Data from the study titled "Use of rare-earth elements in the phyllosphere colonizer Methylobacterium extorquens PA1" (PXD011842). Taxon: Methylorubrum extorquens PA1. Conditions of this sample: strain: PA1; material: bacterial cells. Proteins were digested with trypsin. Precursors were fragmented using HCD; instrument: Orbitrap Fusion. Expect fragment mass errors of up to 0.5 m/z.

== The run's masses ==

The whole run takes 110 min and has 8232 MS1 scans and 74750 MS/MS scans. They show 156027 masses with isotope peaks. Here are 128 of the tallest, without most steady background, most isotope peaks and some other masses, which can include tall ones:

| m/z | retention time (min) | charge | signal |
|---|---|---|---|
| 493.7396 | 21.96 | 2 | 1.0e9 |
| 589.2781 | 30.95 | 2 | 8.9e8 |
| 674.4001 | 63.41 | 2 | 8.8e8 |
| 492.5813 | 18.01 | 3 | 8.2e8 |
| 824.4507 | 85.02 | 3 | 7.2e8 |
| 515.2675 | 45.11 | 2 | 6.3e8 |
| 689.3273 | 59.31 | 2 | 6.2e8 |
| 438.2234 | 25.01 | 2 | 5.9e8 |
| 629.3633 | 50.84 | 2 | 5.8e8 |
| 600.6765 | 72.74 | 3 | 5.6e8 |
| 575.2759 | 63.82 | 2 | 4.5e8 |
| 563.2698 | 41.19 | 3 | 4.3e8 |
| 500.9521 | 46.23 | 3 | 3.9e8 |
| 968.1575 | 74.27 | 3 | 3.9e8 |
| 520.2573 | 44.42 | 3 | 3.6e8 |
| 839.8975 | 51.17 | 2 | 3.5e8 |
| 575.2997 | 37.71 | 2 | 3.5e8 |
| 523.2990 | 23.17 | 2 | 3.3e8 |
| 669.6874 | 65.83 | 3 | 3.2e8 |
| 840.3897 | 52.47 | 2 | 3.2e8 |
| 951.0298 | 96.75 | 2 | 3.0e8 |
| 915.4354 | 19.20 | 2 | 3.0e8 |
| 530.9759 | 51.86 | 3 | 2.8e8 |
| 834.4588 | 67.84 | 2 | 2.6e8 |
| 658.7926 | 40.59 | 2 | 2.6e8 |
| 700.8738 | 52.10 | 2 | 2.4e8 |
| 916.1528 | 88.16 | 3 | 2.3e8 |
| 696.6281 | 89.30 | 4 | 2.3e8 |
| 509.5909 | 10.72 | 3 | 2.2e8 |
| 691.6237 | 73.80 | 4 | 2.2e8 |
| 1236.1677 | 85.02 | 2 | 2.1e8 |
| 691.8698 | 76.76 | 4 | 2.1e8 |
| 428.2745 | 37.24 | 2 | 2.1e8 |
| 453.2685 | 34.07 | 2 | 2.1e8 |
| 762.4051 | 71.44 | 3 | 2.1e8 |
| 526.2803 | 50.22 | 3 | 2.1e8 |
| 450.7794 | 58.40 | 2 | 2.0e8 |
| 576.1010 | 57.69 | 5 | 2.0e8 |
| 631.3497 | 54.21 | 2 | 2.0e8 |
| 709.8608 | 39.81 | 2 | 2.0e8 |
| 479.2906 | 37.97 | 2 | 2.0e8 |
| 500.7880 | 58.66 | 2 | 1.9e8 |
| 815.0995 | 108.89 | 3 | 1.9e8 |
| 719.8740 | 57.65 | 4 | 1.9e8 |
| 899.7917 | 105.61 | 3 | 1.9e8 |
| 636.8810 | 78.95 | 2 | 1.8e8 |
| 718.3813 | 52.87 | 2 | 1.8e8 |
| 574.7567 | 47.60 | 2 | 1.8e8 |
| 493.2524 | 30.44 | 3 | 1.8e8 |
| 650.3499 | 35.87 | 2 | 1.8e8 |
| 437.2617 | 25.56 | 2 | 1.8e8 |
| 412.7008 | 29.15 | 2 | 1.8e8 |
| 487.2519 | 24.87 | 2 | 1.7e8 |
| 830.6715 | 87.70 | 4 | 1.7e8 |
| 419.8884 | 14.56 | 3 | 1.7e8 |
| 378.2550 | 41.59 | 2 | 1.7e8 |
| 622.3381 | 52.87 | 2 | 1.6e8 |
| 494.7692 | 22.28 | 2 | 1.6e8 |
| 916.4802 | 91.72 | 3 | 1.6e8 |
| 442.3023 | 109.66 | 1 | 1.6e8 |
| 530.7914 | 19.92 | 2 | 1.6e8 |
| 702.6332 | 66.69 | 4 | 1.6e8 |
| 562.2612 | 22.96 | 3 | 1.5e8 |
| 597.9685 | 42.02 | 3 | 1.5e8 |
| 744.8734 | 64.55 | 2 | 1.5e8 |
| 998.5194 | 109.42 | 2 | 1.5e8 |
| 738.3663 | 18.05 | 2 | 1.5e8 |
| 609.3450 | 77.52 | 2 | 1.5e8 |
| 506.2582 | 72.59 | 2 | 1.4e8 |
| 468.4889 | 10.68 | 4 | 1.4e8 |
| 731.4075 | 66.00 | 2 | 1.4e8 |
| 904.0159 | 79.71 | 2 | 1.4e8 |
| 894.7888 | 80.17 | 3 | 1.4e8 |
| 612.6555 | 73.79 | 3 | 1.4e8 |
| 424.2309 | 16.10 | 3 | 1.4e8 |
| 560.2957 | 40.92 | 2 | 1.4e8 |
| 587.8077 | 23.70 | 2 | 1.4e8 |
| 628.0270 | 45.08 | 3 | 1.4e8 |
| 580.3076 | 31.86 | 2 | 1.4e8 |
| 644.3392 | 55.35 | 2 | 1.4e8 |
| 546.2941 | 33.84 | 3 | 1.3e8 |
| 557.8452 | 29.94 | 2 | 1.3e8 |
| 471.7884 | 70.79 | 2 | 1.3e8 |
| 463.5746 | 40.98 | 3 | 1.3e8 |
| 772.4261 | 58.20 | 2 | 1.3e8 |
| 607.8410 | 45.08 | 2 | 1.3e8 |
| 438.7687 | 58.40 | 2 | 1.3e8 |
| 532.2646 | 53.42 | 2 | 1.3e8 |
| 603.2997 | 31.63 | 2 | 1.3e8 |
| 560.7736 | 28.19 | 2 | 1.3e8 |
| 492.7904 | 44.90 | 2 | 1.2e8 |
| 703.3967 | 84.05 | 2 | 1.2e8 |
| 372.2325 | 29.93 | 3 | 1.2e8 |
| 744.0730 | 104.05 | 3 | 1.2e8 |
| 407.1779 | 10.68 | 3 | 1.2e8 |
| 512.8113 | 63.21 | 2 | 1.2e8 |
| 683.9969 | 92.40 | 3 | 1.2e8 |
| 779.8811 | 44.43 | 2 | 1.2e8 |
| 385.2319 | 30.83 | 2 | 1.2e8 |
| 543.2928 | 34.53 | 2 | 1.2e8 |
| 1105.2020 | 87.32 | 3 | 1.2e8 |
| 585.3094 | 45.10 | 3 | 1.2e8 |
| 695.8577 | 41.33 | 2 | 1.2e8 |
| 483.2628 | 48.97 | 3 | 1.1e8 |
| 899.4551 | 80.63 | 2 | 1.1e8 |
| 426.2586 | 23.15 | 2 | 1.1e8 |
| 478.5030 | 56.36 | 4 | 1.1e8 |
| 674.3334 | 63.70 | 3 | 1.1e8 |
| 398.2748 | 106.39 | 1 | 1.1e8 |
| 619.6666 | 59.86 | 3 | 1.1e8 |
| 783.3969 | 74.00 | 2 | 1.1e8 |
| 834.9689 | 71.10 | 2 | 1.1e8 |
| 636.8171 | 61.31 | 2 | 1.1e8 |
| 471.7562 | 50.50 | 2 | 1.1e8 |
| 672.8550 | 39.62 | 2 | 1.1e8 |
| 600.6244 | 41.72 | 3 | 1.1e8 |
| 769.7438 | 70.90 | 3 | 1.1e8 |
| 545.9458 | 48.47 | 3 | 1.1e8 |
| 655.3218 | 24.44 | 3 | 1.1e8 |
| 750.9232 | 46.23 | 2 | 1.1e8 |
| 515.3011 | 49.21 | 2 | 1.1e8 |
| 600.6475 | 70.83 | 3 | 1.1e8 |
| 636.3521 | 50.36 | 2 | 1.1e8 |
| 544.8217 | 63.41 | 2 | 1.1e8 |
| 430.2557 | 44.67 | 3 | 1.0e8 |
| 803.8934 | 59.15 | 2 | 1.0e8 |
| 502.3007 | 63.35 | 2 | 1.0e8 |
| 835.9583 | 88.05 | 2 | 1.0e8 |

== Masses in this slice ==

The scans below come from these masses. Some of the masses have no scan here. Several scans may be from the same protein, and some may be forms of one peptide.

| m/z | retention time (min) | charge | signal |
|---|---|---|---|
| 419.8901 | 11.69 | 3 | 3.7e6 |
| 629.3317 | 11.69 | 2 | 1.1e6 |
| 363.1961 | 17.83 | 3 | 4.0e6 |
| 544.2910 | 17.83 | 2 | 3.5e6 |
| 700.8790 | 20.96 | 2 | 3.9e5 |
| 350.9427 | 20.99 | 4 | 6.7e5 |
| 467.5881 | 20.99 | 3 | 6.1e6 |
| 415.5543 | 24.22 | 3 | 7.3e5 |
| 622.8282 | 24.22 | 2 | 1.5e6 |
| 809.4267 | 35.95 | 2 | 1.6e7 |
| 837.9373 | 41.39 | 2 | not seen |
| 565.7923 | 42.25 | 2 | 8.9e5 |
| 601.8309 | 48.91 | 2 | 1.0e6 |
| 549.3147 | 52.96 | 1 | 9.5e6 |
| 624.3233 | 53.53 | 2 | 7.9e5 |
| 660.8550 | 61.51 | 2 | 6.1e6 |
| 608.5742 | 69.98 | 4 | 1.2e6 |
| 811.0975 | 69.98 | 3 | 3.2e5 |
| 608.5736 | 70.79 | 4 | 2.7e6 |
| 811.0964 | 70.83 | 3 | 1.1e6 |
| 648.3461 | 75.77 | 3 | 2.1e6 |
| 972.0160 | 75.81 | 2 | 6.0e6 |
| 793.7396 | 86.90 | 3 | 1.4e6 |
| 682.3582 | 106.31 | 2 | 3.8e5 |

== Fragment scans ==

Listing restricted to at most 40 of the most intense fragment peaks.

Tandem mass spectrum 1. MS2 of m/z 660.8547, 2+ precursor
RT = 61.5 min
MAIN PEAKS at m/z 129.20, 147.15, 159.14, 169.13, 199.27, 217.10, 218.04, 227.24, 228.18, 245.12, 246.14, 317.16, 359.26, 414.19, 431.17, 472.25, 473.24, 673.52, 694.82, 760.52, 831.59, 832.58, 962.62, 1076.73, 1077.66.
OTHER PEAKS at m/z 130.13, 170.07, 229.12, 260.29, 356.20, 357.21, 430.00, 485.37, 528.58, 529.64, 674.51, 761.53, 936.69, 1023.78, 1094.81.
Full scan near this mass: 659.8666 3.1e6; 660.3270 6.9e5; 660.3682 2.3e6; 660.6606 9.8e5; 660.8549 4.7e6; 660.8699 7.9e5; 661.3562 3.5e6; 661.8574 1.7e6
Interpreted peaks: 147.15 is y1, 246.14 is y2, 673.52 is y6, 760.52 is y7, 831.59 is y8, 962.62 is y9, 1076.73 is y10, 245.12 is b2, 359.26 is b3, 129.20 is y1-H2O, 356.20 is y3-H2O, 227.24 is b2-H2O, 472.25 is b4-H2O, 217.10 is a2, 473.24 is b4-NH3 or y4, 761.53 is y7 M+1, 832.58 is y8 M+1, 1077.66 is y10 M+1
Plausible peptides: {"LMNMASSLVQVK": "very high"}

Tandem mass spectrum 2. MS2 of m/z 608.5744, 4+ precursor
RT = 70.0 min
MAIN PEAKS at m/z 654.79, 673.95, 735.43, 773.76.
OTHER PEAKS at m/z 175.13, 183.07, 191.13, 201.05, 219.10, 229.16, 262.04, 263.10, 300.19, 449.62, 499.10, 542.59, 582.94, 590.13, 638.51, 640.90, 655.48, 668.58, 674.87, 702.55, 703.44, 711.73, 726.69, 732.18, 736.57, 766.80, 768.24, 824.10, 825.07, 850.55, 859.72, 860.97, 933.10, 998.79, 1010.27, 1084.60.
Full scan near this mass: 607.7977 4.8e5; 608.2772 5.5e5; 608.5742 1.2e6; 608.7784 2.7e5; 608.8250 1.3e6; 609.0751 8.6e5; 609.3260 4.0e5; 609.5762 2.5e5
Interpreted peaks: 175.13 is y1, 638.51 is y12++, 449.62 is y13+++, 702.55 is y14++, 766.80 is y15++, 824.10 is y16++, 859.72 is y17++, 933.10 is y18++, 654.79 is y19+++, 1010.27 is y20++, 711.73 is y21+++, 735.43 is y22+++, 773.76 is y23+++, 229.16 is b2, 300.19 is b3, 850.55 is y17-H2O++, 201.05 is a2, 673.95 is y13++ or y20+++
Plausible peptides: {"LDALGPFADKGAPTASGLAAEFRR": "very high"}

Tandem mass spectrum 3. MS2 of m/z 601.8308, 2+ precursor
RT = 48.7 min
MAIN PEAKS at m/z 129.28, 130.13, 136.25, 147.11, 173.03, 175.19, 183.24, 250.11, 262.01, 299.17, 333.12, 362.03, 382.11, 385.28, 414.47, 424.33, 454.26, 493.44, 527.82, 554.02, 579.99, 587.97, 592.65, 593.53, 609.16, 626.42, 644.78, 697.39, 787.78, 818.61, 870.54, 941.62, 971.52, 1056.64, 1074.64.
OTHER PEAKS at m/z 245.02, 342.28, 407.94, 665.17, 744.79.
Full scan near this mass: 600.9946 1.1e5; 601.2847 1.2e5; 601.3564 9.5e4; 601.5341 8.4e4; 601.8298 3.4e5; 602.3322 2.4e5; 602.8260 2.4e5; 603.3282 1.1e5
Interpreted peaks: 147.11 is y1, 262.01 is y2, 333.12 is y3, 818.61 is y8, 385.28 is b3, 626.42 is b6, 870.54 is b8, 941.62 is b9, 1056.64 is b10, 129.28 is a1 or y1-H2O, 592.65 is precursor-H2O++
Plausible peptides: {"RLDALGPFADK": "very high"}

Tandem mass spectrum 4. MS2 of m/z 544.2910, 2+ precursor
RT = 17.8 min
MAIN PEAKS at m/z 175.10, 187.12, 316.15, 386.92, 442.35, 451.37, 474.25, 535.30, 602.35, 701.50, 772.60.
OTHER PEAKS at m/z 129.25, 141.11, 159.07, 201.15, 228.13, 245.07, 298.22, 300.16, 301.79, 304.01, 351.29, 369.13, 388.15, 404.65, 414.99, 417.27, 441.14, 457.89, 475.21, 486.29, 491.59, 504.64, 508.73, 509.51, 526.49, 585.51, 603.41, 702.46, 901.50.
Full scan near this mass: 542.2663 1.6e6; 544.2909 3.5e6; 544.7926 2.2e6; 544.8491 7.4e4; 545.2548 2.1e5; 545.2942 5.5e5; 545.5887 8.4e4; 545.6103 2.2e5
Interpreted peaks: 175.10 is y1, 417.27 is y3, 474.25 is y4, 602.35 is y5, 301.79 is y5++, 701.50 is y6, 351.29 is y6++, 772.60 is y7, 386.92 is y7++, 901.50 is y8, 451.37 is y8++, 508.73 is y9++, 187.12 is b2, 316.15 is b3, 486.29 is b5, 442.35 is y8-H2O++, 298.22 is b3-H2O, 369.13 is b4-H2O, 159.07 is a2, 535.30 is precursor-H2O++, 475.21 is y4 M+1, 603.41 is y5 M+1, 702.46 is y6 M+1
Plausible peptides: {"ADEAVKGLER": "very high"}

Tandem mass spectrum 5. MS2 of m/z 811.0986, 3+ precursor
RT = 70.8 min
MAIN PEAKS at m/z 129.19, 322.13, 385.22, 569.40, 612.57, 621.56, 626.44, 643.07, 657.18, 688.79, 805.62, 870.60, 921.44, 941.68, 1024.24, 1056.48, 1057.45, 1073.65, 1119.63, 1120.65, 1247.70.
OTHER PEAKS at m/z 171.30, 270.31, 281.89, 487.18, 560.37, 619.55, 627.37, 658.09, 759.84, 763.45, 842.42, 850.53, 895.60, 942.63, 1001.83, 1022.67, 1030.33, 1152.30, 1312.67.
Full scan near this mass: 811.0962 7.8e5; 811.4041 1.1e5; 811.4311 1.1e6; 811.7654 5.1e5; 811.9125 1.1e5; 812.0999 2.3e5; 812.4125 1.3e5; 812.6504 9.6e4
Relative to scan 3, the neutral mass is about 1228.63 Da heavier. Shared peaks include that scan's b3, b6, b8, b9 and b10.
Interpreted peaks: 322.13 is y2, 763.45 is y7, 850.53 is y8, 921.44 is y9, 1022.67 is y10, 1119.63 is y11, 560.37 is y11++, 1247.70 is y13, 688.79 is y14++, 1024.24 is y21++, 270.31 is b2, 385.22 is b3, 569.40 is b5, 626.44 is b6, 870.60 is b8, 941.68 is b9, 1056.48 is b10, 621.56 is b12++, 1312.67 is b13, 657.18 is b13++, 612.57 is b12-H2O++, 129.19 is a1, 942.63 is b9 M+1, 1057.45 is b10 M+1, 1120.65 is y11 M+1
Plausible peptides: {"RLDALGPFADKGAPTASGLAAEFR": "very high"}

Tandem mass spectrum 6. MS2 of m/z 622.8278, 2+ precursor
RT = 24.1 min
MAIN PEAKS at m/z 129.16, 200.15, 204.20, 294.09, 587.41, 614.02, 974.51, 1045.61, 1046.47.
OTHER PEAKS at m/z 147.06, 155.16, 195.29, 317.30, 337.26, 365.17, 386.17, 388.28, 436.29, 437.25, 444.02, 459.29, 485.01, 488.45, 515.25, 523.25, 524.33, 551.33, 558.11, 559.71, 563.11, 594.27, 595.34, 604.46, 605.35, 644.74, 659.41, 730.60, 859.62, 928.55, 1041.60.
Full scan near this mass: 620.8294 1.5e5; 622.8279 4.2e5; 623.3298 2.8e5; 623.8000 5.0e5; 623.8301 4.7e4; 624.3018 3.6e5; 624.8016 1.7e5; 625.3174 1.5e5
Interpreted peaks: 147.06 is y1, 204.20 is y2, 317.30 is y3, 388.28 is y4, 459.29 is y5, 659.41 is y7, 859.62 is y9, 974.51 is y10, 1045.61 is y11, 523.25 is y11++, 587.41 is y12++, 200.15 is b2, 386.17 is b4, 515.25 is b5, 928.55 is b10, 1041.60 is b11, 129.16 is y1-H2O, 614.02 is precursor-H2O++, 1046.47 is y11 M+1
Plausible peptides: {"AKADEAAEAALGK": "very high"}

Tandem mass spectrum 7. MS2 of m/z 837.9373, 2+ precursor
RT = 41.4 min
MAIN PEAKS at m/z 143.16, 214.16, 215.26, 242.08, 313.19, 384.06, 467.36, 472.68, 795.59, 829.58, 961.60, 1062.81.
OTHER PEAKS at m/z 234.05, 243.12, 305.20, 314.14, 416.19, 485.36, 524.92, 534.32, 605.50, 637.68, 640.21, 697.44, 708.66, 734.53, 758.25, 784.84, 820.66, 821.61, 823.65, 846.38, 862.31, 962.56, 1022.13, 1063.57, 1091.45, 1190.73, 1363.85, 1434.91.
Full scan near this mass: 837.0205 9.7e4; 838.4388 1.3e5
Interpreted peaks: 234.05 is y2, 305.20 is y3, 534.32 is y5, 605.50 is y6, 734.53 is y7, 862.31 is y8, 961.60 is y9, 1190.73 is y11, 242.08 is b2, 313.19 is b3, 384.06 is b4, 485.36 is b5, 416.19 is y4-NH3, 467.36 is b5-H2O, 697.44 is b7-NH3, 143.16 is a1, 214.16 is a2, 962.56 is y9 M+1
Plausible peptides: {"(+57.02)-IAAATQTVQEATQASK": "moderate"}

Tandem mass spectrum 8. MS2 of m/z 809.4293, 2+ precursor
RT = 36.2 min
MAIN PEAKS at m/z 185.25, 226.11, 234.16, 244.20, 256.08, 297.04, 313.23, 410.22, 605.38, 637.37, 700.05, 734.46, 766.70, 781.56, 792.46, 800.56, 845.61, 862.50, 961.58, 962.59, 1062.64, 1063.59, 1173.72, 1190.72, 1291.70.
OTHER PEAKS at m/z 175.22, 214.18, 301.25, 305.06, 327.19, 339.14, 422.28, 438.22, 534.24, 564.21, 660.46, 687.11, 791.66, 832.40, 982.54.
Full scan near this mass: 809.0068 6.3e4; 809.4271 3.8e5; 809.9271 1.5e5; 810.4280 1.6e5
Interpreted peaks: 234.16 is y2, 534.24 is y5, 605.38 is y6, 734.46 is y7, 862.50 is y8, 961.58 is y9, 1062.64 is y10, 1190.72 is y11, 1291.70 is y12, 185.25 is b2, 256.08 is b3, 327.19 is b4, 1173.72 is y11-NH3, 637.37 is y12-H2O++, 410.22 is b5-H2O, 800.56 is precursor-H2O++, 962.59 is y9 M+1, 1063.59 is y10 M+1
Plausible peptides: {"IAAATQTVQEATQASK": "very high"}

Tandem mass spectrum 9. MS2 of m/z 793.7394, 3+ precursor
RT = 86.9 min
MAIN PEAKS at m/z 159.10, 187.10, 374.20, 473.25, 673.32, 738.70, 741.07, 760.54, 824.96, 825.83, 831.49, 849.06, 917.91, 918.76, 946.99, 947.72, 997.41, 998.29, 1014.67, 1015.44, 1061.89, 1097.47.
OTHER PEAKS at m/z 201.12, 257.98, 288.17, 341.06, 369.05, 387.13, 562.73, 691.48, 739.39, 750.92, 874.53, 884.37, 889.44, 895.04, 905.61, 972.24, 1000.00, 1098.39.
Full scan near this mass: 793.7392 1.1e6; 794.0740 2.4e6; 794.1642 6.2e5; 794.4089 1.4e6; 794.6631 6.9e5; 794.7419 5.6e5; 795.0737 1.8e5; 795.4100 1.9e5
Against scan 1, the neutral mass is about 1058.50 Da heavier. Shared peaks include that scan's y6, y7 and y8.
Interpreted peaks: 374.20 is y3, 473.25 is y4, 673.32 is y6, 760.54 is y7, 831.49 is y8, 738.70 is y13++, 824.96 is y15++, 874.53 is y16++, 917.91 is y17++, 997.41 is y19++, 1061.89 is y20++, 1097.47 is y21++, 187.10 is b2, 257.98 is b3, 387.13 is b4, 159.10 is a2
Plausible peptides: {"SVAETGSVGDRLMNMASSLVQVK": "very high"}

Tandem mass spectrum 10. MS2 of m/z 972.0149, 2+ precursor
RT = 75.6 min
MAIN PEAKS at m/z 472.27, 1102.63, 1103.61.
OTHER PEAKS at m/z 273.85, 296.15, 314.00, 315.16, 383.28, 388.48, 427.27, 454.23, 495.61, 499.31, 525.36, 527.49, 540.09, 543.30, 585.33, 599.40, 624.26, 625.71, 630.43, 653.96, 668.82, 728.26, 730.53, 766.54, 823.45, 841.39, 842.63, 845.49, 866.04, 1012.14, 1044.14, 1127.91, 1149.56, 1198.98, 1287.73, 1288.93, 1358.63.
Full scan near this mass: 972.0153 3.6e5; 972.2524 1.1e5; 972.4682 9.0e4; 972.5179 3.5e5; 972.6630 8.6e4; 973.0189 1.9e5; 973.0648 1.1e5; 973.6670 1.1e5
Interpreted peaks: 630.43 is y6, 842.63 is y8, 1102.63 is y10, 1287.73 is y12, 1358.63 is y13, 585.33 is b6, 841.39 is b9, 823.45 is b9-H2O, 315.16 is a4, 1103.61 is y10 M+1
Plausible peptides: {"IASALEAGQPYPDALASLR": "high"}

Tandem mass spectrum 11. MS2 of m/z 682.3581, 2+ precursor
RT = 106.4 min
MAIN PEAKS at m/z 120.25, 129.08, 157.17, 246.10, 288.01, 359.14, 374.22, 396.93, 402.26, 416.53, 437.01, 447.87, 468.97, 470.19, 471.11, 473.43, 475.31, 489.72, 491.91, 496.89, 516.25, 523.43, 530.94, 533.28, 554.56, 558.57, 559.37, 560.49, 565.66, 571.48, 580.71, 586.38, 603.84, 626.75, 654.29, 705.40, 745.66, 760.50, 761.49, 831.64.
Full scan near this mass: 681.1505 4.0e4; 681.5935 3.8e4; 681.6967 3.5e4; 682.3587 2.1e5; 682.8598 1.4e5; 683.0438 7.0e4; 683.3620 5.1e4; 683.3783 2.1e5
Compared with scan 1, this peptide measures about 43.01 Da heavier. The peaks in common include scan 1's y2, y7 and y8. Moved by the same mass: that scan's b2 to 288.01, b3 to 402.26.
Interpreted peaks: 246.10 is y2, 473.43 is y4, 586.38 is y5, 760.50 is y7, 831.64 is y8, 416.53 is y8++, 157.17 is b1, 288.01 is b2, 402.26 is b3, 533.28 is b4, 516.25 is b4-NH3, 129.08 is a1 or y1-H2O, 374.22 is y3 or a3
Plausible peptides: {"(+43.01)-LMNMASSLVQVK": "high"}

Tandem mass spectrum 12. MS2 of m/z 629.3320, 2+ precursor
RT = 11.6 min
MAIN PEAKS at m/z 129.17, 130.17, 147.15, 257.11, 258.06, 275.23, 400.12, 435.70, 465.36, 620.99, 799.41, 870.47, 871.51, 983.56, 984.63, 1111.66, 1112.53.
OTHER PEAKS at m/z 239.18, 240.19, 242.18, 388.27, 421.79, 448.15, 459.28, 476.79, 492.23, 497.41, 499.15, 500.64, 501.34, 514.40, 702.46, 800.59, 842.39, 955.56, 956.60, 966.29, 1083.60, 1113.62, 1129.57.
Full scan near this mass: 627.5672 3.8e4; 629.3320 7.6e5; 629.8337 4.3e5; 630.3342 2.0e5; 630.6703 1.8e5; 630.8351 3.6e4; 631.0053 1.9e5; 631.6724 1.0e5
Interpreted peaks: 147.15 is y1, 275.23 is y2, 388.27 is y3, 459.28 is y4, 702.46 is y6, 465.36 is y8++, 799.41 is b8, 870.47 is b9, 435.70 is b9++, 983.56 is b10, 1111.66 is b11, 129.17 is y1-H2O, 257.11 is y2-H2O, 842.39 is a9, 955.56 is a10, 1083.60 is a11, 800.59 is b8 M+1, 871.51 is b9 M+1, 984.63 is b10 M+1, 1112.53 is b11 M+1
Plausible peptides: {"AAADRANEALQK": "very high"}

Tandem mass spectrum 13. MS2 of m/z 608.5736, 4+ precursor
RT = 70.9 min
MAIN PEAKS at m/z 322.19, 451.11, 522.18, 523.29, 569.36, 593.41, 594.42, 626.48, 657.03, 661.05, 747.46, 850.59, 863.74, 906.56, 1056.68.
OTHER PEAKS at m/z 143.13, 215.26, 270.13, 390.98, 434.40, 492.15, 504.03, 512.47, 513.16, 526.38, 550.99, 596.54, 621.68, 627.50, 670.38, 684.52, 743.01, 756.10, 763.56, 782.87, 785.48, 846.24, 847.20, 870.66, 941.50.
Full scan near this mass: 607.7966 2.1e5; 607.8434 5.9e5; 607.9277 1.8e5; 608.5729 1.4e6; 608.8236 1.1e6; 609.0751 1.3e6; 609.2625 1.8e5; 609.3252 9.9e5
Same neutral mass as scan 5, at another charge and at about the same time. Shared peaks include scan 5's b8, b9, b10, b12++, b13++, y2, y7 and y8.
Interpreted peaks: 322.19 is y2, 451.11 is y3, 522.18 is y4, 593.41 is y5, 763.56 is y7, 850.59 is y8, 270.13 is b2, 569.36 is b5, 626.48 is b6, 870.66 is b8, 941.50 is b9, 1056.68 is b10, 621.68 is b12++, 657.03 is b13++, 756.10 is b15++, 863.74 is b18++, 434.40 is y3-NH3, 846.24 is y17-H2O++, 782.87 is b16-H2O++ or b16-NH3++, 523.29 is y4 M+1, 594.42 is y5 M+1, 627.50 is b6 M+1
Plausible peptides: {"RLDALGPFADKGAPTASGLAAEFR": "very high"}

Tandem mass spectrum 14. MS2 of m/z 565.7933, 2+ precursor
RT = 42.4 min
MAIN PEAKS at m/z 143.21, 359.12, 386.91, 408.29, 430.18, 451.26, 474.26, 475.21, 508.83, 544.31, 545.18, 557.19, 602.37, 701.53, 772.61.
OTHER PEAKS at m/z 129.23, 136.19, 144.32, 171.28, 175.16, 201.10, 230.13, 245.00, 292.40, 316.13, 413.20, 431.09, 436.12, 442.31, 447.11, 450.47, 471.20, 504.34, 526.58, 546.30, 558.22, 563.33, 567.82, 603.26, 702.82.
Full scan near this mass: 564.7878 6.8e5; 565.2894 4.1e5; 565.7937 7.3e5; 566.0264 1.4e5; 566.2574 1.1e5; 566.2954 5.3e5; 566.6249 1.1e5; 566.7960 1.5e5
Relative to scan 4, this peptide measures about 43.00 Da heavier. The peaks in common include that scan's y1, y4, y5, y6, y7, y7++, y8++ and y9++. Shifted by that mass: that scan's b2 to 230.13, b3 to 359.12.
Interpreted peaks: 175.16 is y1, 474.26 is y4, 602.37 is y5, 701.53 is y6, 772.61 is y7, 386.91 is y7++, 451.26 is y8++, 508.83 is y9++, 230.13 is b2, 359.12 is b3, 430.18 is b4, 557.19 is precursor-H2O++, 431.09 is b4 M+1, 475.21 is y4 M+1, 603.26 is y5 M+1
Plausible peptides: {"(+43.01)-ADEAVKGLER": "high"}

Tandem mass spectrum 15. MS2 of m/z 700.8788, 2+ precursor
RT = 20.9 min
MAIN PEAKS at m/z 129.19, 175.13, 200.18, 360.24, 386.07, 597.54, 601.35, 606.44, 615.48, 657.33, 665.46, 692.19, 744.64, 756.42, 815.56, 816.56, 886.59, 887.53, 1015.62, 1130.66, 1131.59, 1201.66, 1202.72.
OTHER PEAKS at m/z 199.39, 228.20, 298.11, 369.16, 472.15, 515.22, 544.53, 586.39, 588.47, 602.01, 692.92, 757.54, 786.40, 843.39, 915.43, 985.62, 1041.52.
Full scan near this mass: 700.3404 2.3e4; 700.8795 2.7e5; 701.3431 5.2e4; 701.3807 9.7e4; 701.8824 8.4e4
Compared with scan 6, the neutral mass is about 156.10 Da heavier. Recurring here: that scan's b2, b5 and b11. Shifted by that mass: that scan's y2 to 360.24 (y3 here), y4 to 544.53 (y5 here), y5 to 615.48 (y6 here), y7 to 815.56 (y8 here), y9 to 1015.62 (y10 here).
Interpreted peaks: 175.13 is y1, 360.24 is y3, 544.53 is y5, 615.48 is y6, 744.64 is y7, 815.56 is y8, 886.59 is y9, 1015.62 is y10, 1130.66 is y11, 1201.66 is y12, 601.35 is y12++, 665.46 is y13++, 200.18 is b2, 515.22 is b5, 586.39 is b6, 657.33 is b7, 786.40 is b8, 1041.52 is b11, 369.16 is b4-NH3, 692.19 is precursor-H2O++, 816.56 is y8 M+1, 887.53 is y9 M+1, 1131.59 is y11 M+1, 1202.72 is y12 M+1
Plausible peptides: {"AKADEAAEAALGKR": "very high"}

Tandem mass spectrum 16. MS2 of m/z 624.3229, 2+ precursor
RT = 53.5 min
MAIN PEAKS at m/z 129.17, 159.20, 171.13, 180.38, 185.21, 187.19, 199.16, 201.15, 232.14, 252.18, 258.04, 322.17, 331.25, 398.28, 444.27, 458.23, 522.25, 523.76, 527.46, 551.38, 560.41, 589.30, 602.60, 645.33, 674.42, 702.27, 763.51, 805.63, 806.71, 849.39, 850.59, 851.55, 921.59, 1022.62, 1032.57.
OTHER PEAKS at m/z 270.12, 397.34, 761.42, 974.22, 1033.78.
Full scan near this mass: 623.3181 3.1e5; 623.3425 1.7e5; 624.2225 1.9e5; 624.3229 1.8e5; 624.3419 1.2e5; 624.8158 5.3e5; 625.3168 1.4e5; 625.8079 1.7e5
Relative to scan 13, the neutral mass is about 1183.63 Da lighter. Recurring here: that scan's y2, y4, y7 and y8.
Interpreted peaks: 322.17 is y2, 522.25 is y4, 763.51 is y7, 850.59 is y8, 921.59 is y9, 1022.62 is y10, 560.41 is y11++, 129.17 is b2, 398.28 is b5, 851.55 is y8 M+1
Plausible peptides: {"GAPTASGLAAEFR": "very high"}

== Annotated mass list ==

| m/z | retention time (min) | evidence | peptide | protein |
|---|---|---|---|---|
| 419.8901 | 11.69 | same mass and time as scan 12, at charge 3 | AAADRANEALQK | Translation initiation factor 2 (A0A2N9AXV3) |
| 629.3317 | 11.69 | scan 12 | AAADRANEALQK | Translation initiation factor 2 (A0A2N9AXV3) |
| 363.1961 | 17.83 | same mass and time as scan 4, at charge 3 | ADEAVKGLER | Translation initiation factor 2 (A0A2N9AXV3) |
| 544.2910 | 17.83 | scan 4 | ADEAVKGLER | Translation initiation factor 2 (A0A2N9AXV3) |
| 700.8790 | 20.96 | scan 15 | AKADEAAEAALGKR | Translation initiation factor 2 (A0A2N9AXV3) |
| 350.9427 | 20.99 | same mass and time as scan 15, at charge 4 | AKADEAAEAALGKR | Translation initiation factor 2 (A0A2N9AXV3) |
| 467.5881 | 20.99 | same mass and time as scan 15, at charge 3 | AKADEAAEAALGKR | Translation initiation factor 2 (A0A2N9AXV3) |
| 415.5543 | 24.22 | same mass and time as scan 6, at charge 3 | AKADEAAEAALGK | Translation initiation factor 2 (A0A2N9AXV3) |
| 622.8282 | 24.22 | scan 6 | AKADEAAEAALGK | Translation initiation factor 2 (A0A2N9AXV3) |
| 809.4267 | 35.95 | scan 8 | IAAATQTVQEATQASK | Translation initiation factor 2 (A0A2N9AXV3) |
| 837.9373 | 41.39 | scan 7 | (+57.02)-IAAATQTVQEATQASK (uncertain) | Translation initiation factor 2 (A0A2N9AXV3), if the peptide is right |
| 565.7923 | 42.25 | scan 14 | (+43.01)-ADEAVKGLER | Translation initiation factor 2 (A0A2N9AXV3) |
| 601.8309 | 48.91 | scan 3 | RLDALGPFADK | Translation initiation factor 2 (A0A2N9AXV3) |
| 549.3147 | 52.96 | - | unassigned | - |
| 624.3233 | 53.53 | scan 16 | GAPTASGLAAEFR | Translation initiation factor 2 (A0A2N9AXV3) |
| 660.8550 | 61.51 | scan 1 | LMNMASSLVQVK | Translation initiation factor 2 (A0A2N9AXV3) |
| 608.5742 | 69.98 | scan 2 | LDALGPFADKGAPTASGLAAEFRR | Translation initiation factor 2 (A0A2N9AXV3) |
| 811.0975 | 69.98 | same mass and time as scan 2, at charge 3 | LDALGPFADKGAPTASGLAAEFRR | Translation initiation factor 2 (A0A2N9AXV3) |
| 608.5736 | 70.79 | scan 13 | RLDALGPFADKGAPTASGLAAEFR | Translation initiation factor 2 (A0A2N9AXV3) |
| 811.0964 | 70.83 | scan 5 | RLDALGPFADKGAPTASGLAAEFR | Translation initiation factor 2 (A0A2N9AXV3) |
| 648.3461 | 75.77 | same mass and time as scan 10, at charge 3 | IASALEAGQPYPDALASLR | Translation initiation factor 2 (A0A2N9AXV3) |
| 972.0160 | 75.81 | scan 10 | IASALEAGQPYPDALASLR | Translation initiation factor 2 (A0A2N9AXV3) |
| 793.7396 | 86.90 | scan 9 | SVAETGSVGDRLMNMASSLVQVK | Translation initiation factor 2 (A0A2N9AXV3) |
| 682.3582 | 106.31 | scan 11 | (+43.01)-LMNMASSLVQVK | Translation initiation factor 2 (A0A2N9AXV3) |

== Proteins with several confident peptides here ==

- Scans 1, 2, 3, 4, 5, 6, 8, 9, 10, 11, 12, 13, 14, 15 and 16: 12 peptides of Translation initiation factor 2 (TK0001_5588, A0A2N9AXV3, Methylorubrum extorquens). These scans cover residues 387-398, 496-509, 521-536, 546-555, 592-610, 619-643 and 659-681 of its 763 residues. Scan 7 may belong here too.